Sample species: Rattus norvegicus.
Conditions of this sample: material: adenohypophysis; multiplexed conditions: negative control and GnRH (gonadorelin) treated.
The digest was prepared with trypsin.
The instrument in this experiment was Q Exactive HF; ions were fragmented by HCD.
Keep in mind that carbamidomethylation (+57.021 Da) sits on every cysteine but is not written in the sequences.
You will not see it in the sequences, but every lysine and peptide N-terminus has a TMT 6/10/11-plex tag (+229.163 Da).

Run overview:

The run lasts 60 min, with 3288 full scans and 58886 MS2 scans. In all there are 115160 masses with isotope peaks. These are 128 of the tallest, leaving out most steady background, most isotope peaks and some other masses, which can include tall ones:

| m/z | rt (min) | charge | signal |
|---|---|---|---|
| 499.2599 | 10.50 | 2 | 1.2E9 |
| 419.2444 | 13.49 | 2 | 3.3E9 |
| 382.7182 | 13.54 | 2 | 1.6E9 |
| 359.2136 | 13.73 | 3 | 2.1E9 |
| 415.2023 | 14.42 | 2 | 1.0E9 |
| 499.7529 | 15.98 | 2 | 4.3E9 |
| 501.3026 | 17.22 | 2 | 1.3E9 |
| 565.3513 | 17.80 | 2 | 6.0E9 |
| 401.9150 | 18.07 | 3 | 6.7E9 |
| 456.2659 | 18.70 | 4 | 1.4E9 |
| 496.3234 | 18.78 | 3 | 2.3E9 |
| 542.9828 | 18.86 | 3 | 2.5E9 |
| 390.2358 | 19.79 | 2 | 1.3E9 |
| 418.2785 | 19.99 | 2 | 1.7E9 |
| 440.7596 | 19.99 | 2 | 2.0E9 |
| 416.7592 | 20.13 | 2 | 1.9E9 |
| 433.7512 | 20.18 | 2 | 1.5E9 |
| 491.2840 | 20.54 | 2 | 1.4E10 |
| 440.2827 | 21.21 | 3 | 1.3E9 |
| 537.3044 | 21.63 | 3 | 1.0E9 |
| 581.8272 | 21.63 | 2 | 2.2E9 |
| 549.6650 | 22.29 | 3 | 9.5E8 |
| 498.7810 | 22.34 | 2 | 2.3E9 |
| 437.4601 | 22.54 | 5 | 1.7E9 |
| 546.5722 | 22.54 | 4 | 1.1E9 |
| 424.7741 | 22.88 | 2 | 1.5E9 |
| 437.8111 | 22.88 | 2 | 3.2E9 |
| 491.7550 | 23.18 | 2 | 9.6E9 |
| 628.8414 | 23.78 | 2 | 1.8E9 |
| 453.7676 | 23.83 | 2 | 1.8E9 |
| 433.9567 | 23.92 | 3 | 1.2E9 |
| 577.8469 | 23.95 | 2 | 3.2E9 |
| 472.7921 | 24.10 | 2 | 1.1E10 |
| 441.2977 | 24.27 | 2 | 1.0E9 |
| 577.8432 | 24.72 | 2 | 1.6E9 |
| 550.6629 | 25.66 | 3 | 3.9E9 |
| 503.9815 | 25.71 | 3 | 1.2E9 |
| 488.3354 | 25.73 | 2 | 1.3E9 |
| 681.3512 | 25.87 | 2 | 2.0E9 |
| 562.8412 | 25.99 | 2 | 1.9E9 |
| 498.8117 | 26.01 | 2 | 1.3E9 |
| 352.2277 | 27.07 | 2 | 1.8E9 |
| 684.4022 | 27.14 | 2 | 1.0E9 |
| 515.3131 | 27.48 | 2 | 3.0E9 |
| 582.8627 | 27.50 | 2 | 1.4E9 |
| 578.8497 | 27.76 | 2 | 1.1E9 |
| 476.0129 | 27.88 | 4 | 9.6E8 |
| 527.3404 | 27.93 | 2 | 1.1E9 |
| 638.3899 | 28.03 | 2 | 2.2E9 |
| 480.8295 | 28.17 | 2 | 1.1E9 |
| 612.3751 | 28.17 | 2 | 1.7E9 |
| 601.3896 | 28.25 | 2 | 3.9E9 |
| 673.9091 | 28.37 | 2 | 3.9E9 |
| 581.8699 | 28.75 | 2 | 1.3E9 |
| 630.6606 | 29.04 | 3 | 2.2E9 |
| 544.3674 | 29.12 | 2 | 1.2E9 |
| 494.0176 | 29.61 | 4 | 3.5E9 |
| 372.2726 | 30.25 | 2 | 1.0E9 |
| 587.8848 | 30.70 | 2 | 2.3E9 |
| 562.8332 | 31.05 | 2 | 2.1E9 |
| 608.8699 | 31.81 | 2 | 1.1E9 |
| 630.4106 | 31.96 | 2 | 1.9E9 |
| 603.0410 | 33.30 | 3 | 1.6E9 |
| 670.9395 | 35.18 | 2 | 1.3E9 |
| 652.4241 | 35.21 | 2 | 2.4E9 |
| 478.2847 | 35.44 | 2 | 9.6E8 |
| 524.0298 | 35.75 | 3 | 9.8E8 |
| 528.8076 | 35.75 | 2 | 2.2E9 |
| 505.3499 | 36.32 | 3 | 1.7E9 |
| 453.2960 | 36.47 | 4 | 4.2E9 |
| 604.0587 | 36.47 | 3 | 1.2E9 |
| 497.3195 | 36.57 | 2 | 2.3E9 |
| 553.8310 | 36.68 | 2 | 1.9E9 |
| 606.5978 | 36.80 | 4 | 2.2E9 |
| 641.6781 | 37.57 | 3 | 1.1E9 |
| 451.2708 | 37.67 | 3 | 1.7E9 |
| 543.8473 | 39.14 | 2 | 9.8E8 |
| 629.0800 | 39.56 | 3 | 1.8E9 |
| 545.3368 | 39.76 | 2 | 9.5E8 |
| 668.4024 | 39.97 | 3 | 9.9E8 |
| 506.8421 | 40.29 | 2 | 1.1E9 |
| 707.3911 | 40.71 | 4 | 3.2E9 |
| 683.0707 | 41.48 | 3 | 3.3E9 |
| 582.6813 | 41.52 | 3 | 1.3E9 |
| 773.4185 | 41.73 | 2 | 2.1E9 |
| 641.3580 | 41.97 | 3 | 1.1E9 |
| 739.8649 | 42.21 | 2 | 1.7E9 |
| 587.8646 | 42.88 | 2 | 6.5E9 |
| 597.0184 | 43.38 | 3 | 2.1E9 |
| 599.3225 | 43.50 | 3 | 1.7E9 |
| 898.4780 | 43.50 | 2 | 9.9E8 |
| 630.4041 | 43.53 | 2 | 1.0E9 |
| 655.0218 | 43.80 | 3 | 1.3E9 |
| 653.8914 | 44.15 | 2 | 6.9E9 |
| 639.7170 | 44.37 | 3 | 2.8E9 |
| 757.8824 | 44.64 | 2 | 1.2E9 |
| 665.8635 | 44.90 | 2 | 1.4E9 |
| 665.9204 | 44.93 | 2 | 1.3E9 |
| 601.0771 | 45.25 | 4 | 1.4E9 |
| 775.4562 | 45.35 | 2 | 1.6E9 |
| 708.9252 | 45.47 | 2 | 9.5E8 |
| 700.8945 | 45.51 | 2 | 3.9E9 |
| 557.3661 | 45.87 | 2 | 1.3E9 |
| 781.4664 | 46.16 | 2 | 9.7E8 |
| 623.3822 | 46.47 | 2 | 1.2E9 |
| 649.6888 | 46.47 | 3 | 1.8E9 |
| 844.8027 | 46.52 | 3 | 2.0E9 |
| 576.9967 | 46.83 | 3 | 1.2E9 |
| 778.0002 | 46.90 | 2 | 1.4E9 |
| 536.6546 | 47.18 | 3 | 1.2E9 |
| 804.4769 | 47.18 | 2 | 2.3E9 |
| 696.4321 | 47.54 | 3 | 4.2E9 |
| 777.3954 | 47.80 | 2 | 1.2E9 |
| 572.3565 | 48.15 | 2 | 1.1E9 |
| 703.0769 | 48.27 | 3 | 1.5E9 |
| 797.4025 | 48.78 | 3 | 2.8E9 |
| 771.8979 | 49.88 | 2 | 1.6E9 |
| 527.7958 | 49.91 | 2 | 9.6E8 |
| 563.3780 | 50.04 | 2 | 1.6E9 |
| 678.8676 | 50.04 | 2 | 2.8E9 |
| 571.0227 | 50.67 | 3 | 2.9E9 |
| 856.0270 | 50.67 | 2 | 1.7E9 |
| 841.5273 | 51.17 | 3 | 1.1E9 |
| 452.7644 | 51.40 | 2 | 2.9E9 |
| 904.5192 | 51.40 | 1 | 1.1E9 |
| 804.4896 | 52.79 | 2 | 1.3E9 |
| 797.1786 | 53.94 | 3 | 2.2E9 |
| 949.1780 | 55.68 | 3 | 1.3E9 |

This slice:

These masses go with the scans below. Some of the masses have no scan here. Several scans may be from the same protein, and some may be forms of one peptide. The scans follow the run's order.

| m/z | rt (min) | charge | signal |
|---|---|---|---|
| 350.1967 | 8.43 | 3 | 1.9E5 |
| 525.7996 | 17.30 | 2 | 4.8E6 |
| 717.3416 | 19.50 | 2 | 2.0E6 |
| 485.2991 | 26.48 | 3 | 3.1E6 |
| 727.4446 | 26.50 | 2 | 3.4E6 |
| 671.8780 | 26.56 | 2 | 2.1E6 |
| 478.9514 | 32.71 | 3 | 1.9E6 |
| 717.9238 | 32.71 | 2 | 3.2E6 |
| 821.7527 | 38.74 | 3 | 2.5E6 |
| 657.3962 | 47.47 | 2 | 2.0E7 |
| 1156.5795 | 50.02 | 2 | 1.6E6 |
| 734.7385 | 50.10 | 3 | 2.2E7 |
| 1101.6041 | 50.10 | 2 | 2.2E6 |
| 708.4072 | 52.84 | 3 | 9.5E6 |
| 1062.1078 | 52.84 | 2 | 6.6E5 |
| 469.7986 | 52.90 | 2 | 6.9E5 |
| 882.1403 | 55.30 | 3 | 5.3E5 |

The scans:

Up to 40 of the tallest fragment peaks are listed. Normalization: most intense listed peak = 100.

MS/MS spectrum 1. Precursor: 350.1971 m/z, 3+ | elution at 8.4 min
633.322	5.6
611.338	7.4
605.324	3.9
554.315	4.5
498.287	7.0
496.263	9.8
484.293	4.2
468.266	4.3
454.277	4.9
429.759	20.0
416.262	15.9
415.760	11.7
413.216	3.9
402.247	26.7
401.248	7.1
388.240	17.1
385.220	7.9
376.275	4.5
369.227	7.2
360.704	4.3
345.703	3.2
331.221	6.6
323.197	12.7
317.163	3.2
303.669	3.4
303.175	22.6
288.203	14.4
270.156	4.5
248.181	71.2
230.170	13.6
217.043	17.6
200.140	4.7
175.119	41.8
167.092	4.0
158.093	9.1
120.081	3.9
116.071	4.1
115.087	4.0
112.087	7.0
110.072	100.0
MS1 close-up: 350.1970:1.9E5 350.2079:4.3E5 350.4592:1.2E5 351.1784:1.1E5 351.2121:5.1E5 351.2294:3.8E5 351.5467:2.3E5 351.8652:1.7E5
Explained peaks: y1 = 175.119; y2 = 288.203; y3 = 416.262; b4 = 633.322; y1-NH3 = 158.093; a4 = 605.324; imm. R-NH3 = 112.087; tag ion = 230.170
Ranking:
  MSGQQLR (prob. 0.50)
  SVCGQLR (prob. 0.10)
More than one sequence is compatible with the scan.

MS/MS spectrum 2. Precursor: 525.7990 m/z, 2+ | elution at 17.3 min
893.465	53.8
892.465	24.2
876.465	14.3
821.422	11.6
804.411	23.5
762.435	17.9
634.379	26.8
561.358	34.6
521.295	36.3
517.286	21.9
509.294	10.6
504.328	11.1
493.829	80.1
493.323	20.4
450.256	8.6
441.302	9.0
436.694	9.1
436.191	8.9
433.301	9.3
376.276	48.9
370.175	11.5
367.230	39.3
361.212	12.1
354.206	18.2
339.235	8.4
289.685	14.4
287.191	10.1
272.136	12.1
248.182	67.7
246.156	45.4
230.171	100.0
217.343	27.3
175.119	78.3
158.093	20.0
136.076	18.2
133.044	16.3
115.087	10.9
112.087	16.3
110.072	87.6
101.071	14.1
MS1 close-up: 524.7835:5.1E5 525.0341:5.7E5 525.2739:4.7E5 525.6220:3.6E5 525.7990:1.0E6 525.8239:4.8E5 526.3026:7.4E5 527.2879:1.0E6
Explained peaks: y1 = 175.119; b1 = 287.191; b2 = 450.256; b3 = 521.295; b4 = 634.379; b5 = 762.435; b6 = 876.465; y1-NH3 = 158.093; y2-NH3 = 272.136; precursor-NH3++ = 517.286; imm. Q = 101.071; imm. R-NH3 = 112.087; imm. Y = 136.076; tag ion = 230.171
Ranking:
  GYALQNR (prob. 0.99)

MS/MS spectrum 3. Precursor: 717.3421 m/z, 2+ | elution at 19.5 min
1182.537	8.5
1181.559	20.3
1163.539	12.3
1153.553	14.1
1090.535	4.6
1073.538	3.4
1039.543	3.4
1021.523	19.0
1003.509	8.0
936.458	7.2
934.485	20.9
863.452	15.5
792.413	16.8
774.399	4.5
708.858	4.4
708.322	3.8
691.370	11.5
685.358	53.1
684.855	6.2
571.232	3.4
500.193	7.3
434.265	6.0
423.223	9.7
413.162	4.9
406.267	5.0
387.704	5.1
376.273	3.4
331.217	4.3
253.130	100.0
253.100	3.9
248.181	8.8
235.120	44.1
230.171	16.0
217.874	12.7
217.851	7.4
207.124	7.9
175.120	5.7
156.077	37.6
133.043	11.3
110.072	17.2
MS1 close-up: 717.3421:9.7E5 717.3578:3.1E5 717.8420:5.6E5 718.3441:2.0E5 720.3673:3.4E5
Explained peaks: y1 = 156.077; y2 = 253.130; y3 = 413.162; y4 = 500.193; y5 = 571.232; b1 = 331.217; b4 = 691.370; b5 = 792.413; b6 = 863.452; b7 = 934.485; b8 = 1021.523; b9 = 1181.559; y2-H2O = 235.120; b5-H2O = 774.399; b8-H2O = 1003.509; b9-H2O = 1163.539; a9 = 1153.553; imm. H = 110.072; imm. C(cam) = 133.043; tag ion = 230.171
Ranking:
  TCSLTAASCPH (prob. 0.99)

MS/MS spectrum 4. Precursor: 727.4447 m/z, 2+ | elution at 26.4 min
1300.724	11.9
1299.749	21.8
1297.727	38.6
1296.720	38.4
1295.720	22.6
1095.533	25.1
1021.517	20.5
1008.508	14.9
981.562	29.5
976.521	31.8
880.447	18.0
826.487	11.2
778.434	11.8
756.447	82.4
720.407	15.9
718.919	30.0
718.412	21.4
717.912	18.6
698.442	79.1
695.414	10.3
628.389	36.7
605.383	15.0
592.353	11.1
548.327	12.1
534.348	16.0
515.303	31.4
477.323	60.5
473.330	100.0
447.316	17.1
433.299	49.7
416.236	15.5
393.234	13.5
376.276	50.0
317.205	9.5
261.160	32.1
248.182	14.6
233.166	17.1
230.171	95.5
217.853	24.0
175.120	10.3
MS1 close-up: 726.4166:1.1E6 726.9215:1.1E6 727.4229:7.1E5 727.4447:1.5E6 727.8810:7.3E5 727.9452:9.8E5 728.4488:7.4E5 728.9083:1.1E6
Explained peaks: y1 = 376.276; y2 = 473.330; y4 = 698.442; b2 = 416.236; b3 = 515.303; b4 = 628.389; b5 = 756.447; b7 = 981.562; tag ion = 230.171
Ranking:
  GEVLQPQPK (prob. 0.99)

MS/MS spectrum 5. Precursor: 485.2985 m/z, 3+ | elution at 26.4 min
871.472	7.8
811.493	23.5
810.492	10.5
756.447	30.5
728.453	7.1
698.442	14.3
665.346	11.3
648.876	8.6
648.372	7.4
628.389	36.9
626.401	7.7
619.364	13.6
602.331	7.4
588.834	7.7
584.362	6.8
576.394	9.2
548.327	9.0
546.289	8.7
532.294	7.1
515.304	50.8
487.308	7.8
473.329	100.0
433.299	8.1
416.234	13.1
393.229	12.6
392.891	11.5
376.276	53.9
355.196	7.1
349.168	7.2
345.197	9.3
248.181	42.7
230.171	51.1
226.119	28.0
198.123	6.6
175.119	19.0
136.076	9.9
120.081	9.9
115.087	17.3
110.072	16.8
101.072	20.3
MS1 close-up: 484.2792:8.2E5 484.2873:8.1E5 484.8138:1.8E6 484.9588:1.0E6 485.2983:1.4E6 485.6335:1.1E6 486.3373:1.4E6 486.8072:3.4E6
Same neutral mass as scan 4, in a different charge state and at about the same time. Recurring here: that scan's b2, b3, b4, b5, y1, y2 and y4.
Explained peaks: y1 = 376.276; y2 = 473.329; y4 = 698.442; b2 = 416.234; b3 = 515.304; b4 = 628.389; b5 = 756.447; y3-NH3 = 584.362; a3 = 487.308; a5 = 728.453; QP-CO internal = 198.123; QP internal = 226.119; imm. Q = 101.072; tag ion = 230.171
Ranking:
  GEVLQPQPK (prob. 0.99)

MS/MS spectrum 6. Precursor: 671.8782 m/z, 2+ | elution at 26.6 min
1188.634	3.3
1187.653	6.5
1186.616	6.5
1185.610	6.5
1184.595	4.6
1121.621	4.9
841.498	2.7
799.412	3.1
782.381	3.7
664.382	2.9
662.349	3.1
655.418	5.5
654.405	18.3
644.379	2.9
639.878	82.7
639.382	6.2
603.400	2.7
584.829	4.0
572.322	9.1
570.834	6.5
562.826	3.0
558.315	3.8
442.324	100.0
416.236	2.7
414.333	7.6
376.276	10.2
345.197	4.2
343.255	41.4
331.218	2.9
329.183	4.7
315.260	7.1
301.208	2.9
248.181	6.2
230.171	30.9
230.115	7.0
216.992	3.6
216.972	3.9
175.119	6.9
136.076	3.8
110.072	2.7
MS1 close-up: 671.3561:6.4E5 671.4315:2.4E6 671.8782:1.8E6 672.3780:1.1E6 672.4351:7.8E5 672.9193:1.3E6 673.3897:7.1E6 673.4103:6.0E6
Explained peaks: y1 = 376.276; b1 = 345.197; b2 = 416.236; precursor-CH4SO++ = 639.878; imm. Y = 136.076; tag ion = 230.171
Ranking:
  DAYQM(ox)LK (prob. 0.55)

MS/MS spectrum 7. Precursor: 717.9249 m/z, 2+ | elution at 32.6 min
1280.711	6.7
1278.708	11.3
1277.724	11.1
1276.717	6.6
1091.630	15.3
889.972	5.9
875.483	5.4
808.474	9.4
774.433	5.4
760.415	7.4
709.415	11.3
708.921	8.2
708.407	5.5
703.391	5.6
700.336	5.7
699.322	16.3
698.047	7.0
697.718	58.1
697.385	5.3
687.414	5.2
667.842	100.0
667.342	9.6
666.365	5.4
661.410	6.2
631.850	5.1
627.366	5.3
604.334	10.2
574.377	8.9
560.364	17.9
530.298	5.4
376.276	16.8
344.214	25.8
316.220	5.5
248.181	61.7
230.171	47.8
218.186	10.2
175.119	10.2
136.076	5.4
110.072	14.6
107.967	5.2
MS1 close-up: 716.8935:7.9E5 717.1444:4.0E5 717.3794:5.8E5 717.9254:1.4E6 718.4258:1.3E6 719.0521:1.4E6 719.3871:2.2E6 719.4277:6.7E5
Explained peaks: y1 = 376.276; y3 = 560.364; y4 = 661.410; y5 = 808.474; y8 = 1091.630; b1 = 344.214; b4 = 627.366; b5 = 774.433; b6 = 875.483; a1 = 316.220; precursor-H2O++ = 708.921; precursor-NH3++ = 709.415; tag ion = 230.171
Ranking:
  NPSVFTPSK (prob. 0.99)

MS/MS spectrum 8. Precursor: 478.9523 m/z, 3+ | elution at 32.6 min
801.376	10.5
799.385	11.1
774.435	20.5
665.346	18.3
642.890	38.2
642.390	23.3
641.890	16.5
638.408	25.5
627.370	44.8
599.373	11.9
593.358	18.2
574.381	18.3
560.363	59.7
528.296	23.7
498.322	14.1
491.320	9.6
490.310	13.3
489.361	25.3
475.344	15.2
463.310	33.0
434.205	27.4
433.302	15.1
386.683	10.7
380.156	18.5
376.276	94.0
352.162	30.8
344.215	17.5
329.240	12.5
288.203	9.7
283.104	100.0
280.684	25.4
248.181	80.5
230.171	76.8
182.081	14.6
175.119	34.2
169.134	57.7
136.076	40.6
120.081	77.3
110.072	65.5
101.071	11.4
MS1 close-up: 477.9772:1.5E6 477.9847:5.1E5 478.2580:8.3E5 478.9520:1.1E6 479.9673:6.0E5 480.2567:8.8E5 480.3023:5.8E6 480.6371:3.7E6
Same neutral mass as scan 7, in a different charge state and at about the same time. The peaks in common include scan 7's b1, b4, b5, y1 and y3.
Explained peaks: y1 = 376.276; y2 = 463.310; y3 = 560.363; y3++ = 280.684; b1 = 344.215; b3 = 528.296; b4 = 627.370; b5 = 774.435; a4 = 599.373; imm. F = 120.081; tag ion = 230.171
Ranking:
  NPSVFTPSK (prob. 0.99)

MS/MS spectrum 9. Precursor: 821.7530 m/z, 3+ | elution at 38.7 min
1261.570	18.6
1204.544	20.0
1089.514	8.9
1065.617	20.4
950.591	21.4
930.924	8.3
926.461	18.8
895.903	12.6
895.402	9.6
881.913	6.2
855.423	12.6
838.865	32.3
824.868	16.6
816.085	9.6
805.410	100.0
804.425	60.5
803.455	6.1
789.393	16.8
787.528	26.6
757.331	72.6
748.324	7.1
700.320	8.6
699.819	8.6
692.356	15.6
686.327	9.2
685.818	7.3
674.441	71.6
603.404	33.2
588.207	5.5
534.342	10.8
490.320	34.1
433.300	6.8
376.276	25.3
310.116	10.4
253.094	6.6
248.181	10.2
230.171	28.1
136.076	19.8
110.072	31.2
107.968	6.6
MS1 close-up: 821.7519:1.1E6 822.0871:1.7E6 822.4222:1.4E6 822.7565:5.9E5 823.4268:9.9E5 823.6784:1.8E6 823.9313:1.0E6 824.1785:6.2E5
Explained peaks: y1 = 376.276; y2 = 490.320; y3 = 603.404; y4 = 674.441; y5 = 787.528; y6 = 950.591; y7 = 1065.617; b4 = 692.356; b5 = 855.423; b6 = 926.461; b7 = 1089.514; b8 = 1204.544; b9 = 1261.570; b10++ = 699.819; b11++ = 757.331; b12++ = 838.865; b13++ = 895.402; b14++ = 930.924; b11-H2O++ = 748.324; HD internal = 253.094; DGH internal = 310.116; imm. H = 110.072; imm. Y = 136.076; tag ion = 230.171; b10++ M+1 = 700.320; b13++ M+1 = 895.903
Ranking:
  GYNQYAYDGHDYIALNK (prob. 0.99)

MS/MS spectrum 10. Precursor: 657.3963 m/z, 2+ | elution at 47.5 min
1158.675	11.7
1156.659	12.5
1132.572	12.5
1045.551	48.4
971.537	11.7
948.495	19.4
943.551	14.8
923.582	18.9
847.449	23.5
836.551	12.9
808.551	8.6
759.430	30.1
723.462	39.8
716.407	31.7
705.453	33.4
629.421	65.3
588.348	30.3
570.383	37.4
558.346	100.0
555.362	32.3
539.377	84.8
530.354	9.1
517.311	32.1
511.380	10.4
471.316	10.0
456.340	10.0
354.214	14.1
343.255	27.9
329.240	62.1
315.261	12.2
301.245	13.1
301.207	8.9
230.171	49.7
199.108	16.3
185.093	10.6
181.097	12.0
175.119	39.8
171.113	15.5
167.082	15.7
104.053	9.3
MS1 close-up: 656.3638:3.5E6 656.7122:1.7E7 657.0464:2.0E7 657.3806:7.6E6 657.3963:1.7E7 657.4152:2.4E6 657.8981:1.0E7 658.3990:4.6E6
Explained peaks: y1 = 175.119; y5 = 555.362; y9 = 971.537; b1 = 343.255; b2 = 456.340; b5 = 759.430; b7 = 943.551; y3-NH3 = 354.214; a1 = 315.261; imm. M = 104.053; tag ion = 230.171
Ranking:
  LLMGDLAPVR (prob. 0.99)
Probably mixed in: VPLPSLSPTMQAGTIAR (3+, m/z 656.71): y5 = 517.311; b3 = 539.377; y6 = 588.348; y7 = 716.407; b5 = 723.462; b6 = 836.551; y8 = 847.449; b7 = 923.582; y9 = 948.495; y10 = 1045.551

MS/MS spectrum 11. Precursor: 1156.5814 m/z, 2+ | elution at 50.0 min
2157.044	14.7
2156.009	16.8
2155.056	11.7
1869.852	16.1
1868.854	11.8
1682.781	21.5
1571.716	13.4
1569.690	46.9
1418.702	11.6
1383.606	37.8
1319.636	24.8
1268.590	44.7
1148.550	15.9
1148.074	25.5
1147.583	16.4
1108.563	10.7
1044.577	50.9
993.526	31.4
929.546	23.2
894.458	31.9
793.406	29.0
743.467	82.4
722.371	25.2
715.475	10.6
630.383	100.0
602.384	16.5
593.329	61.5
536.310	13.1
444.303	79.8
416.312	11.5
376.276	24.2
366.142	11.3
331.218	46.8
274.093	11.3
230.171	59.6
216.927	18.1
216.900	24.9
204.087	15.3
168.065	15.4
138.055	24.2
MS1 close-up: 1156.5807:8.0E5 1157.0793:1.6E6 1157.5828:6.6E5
Explained peaks: y1 = 376.276; y2 = 536.310; y3 = 593.329; y4 = 722.371; y5 = 793.406; y6 = 894.458; y7 = 993.526; y8 = 1108.563; y9 = 1268.590; y10 = 1383.606; y11 = 1569.690; y12 = 1682.781; y13 = 1868.854; b1 = 331.218; b2 = 444.303; b3 = 630.383; b4 = 743.467; b5 = 929.546; b6 = 1044.577; b8 = 1319.636; b9 = 1418.702; a2 = 416.312; a3 = 602.384; a4 = 715.475; precursor-H2O++ = 1147.583; precursor-NH3++ = 1148.074; tag ion = 230.171; y13 M+1 = 1869.852
Ranking:
  TLWLWDCDVTAEGCK (prob. 0.99)

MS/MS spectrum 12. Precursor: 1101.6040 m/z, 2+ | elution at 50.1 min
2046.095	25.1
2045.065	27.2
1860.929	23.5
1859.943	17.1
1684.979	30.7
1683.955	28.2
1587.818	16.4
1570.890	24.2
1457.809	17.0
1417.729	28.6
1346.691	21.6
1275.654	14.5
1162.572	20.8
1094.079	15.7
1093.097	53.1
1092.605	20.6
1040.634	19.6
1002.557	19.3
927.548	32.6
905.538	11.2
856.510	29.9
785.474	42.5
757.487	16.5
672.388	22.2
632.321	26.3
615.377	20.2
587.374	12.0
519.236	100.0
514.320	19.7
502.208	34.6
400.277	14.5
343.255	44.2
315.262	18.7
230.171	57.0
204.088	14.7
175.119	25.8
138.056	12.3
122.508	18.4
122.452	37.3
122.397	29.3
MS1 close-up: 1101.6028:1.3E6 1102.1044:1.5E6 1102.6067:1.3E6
Explained peaks: y1 = 175.119; y4 = 519.236; y5 = 632.321; y10 = 1162.572; y11 = 1275.654; y12 = 1346.691; y13 = 1417.729; y18 = 1859.943; b1 = 343.255; b2 = 400.277; b3 = 514.320; b5 = 672.388; b6 = 785.474; b7 = 856.510; b8 = 927.548; b9 = 1040.634; b13 = 1457.809; b14 = 1570.890; b15 = 1683.955; y4-NH3 = 502.208; a1 = 315.262; precursor-H2O++ = 1092.605; precursor-NH3++ = 1093.097; tag ion = 230.171
Ranking:
  LGNTGIAALCSGLLLPSCR (prob. 0.99)

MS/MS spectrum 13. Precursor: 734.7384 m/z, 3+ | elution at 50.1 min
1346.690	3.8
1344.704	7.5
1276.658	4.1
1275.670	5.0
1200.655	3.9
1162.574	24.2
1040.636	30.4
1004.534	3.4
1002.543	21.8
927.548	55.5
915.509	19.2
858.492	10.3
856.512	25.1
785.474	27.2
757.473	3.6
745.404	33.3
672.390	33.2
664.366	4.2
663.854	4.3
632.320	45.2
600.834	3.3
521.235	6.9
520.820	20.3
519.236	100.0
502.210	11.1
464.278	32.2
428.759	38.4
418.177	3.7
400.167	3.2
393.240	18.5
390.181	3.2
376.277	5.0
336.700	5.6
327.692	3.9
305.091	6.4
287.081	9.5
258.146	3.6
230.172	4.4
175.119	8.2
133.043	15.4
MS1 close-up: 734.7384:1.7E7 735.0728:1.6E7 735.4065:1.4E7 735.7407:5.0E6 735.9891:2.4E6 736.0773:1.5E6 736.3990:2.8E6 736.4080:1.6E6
The same neutral mass as scan 12, in a different charge state and at about the same time. Shared peaks include that scan's b7, b8, b9, y1, y4, y5, y10 and y12.
Explained peaks: y1 = 175.119; y4 = 519.236; y5 = 632.320; y6 = 745.404; y7 = 858.492; y8 = 915.509; y9 = 1002.543; y10 = 1162.574; y12 = 1346.690; b5 = 672.390; b6 = 785.474; b7 = 856.512; b8 = 927.548; b9 = 1040.636; b10 = 1200.655; y4-NH3 = 502.210; a6 = 757.473; SGL internal = 258.146; CSG-H2O internal = 287.081; CSG internal = 305.091; LCSG internal = 418.177; imm. C(cam) = 133.043; tag ion = 230.172
Ranking:
  LGNTGIAALCSGLLLPSCR (prob. 0.99)

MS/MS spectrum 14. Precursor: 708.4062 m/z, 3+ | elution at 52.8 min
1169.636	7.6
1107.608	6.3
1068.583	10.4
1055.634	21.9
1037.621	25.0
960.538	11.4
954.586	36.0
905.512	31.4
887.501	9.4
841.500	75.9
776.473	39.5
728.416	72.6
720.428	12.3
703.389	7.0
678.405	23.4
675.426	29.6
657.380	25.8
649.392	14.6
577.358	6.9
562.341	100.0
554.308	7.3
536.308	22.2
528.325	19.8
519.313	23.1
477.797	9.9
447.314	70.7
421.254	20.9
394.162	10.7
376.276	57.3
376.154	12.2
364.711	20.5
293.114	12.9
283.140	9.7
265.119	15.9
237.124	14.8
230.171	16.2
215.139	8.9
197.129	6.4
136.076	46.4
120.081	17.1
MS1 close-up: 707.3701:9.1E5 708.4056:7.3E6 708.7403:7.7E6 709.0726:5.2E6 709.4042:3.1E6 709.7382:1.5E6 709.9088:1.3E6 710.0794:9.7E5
Explained peaks: y1 = 376.276; y2 = 447.314; y3 = 562.341; y4 = 675.426; y5 = 776.473; y6 = 905.512; y7 = 1068.583; y8 = 1169.636; b4 = 657.380; b5 = 728.416; b6 = 841.500; b7 = 954.586; b8 = 1055.634; y6-H2O = 887.501; b8-H2O = 1037.621; LT-H2O internal = 197.129; LT internal = 215.139; TY-CO internal = 237.124; TY internal = 265.119; YE internal = 293.114; TYE-H2O internal = 376.154; TYE internal = 394.162; imm. Y = 136.076; tag ion = 230.171
Ranking:
  NLAEALLTYETLDAK (prob. 0.99)

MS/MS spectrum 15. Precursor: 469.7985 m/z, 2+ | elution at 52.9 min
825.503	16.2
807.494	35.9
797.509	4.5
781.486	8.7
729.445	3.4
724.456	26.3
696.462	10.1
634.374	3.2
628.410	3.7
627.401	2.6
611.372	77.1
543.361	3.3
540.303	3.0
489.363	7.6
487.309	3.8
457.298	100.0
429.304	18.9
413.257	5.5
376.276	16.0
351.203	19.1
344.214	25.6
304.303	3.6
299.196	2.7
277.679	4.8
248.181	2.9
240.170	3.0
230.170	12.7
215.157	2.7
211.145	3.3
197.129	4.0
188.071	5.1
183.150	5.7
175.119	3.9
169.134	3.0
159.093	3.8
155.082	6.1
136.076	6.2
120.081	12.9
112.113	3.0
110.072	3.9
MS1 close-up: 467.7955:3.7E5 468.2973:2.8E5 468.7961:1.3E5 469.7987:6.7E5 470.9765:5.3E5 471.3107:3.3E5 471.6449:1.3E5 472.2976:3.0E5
Explained peaks: no ion series assigned
Ranking: no peptide assigned

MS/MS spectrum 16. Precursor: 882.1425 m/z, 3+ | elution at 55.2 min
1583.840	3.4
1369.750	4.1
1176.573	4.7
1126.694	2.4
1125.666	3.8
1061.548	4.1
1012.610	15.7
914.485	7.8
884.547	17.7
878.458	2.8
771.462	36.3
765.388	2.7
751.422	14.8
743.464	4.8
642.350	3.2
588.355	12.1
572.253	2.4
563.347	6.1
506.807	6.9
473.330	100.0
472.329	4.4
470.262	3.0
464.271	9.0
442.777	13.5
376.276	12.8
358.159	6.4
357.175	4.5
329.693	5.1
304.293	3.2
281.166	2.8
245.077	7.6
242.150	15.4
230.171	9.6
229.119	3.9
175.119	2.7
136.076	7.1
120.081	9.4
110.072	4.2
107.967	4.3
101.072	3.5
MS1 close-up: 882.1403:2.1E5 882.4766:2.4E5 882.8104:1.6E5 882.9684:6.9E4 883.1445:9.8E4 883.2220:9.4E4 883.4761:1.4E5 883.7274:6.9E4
Explained peaks: y1 = 376.276; y2 = 473.330; y3 = 588.355; y4 = 751.422; y5 = 914.485; y6 = 1061.548; y7 = 1176.573; b2 = 464.271; b5 = 771.462; b6 = 884.547; b7 = 1012.610; b10 = 1369.750; b12 = 1583.840; a5 = 743.464; LD internal = 229.119; LQ internal = 242.150; DE internal = 245.077; QLD internal = 357.175; LDE internal = 358.159; LQLD internal = 470.262; imm. Q = 101.072; imm. F = 120.081; imm. Y = 136.076; tag ion = 230.171
Ranking:
  FSPPILQLDEVDFYYDPK (prob. 0.99)

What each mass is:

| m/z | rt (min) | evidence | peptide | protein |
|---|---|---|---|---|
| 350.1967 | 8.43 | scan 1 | MSGQQLR (only a guess) | - |
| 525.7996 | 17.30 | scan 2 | GYALQNR | Dock5 |
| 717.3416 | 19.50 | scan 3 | TCSLTAASCPH | Rnh1 |
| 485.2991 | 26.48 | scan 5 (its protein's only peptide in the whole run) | GEVLQPQPK | Comtd1 (rests on one peptide) |
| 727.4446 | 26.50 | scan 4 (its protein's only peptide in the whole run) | GEVLQPQPK | Comtd1 (rests on one peptide) |
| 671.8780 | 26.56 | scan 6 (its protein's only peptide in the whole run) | DAYQM(ox)LK (uncertain) | Ears2, if the peptide is right (rests on one peptide) |
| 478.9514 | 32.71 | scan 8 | NPSVFTPSK | Dock5 |
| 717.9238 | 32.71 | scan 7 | NPSVFTPSK | Dock5 |
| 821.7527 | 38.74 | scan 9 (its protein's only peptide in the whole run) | GYNQYAYDGHDYIALNK | RT1-CE15 (rests on one peptide) |
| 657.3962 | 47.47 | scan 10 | LLMGDLAPVR | Abcf3 |
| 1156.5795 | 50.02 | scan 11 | TLWLWDCDVTAEGCK | Rnh1 |
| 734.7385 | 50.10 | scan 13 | LGNTGIAALCSGLLLPSCR | Rnh1 |
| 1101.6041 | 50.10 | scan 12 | LGNTGIAALCSGLLLPSCR | Rnh1 |
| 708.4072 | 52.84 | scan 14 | NLAEALLTYETLDAK | Yme1l1 |
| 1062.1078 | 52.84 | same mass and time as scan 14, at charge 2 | NLAEALLTYETLDAK | Yme1l1 |
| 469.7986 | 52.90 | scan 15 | not assigned | - |
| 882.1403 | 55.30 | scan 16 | FSPPILQLDEVDFYYDPK | Abcf3 |

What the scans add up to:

- Scans 2, 7 and 8: 2 peptides of Dedicator of cytokinesis 5 (Dock5, A0A8I5ZK89). These scans cover residues 47-53 and 605-613 of its 1868 residues.
- Scans 3, 11, 12 and 13: 3 peptides of Ribonuclease inhibitor (Rnh1, P29315). These scans cover residues 234-252, 255-269 and 317-327 of its 456 residues.
- Scans 10 and 16: 2 peptides of ATP-binding cassette sub-family F member 3 (Abcf3, Q66H39). These scans cover residues 487-504 and 537-546 of its 709 residues.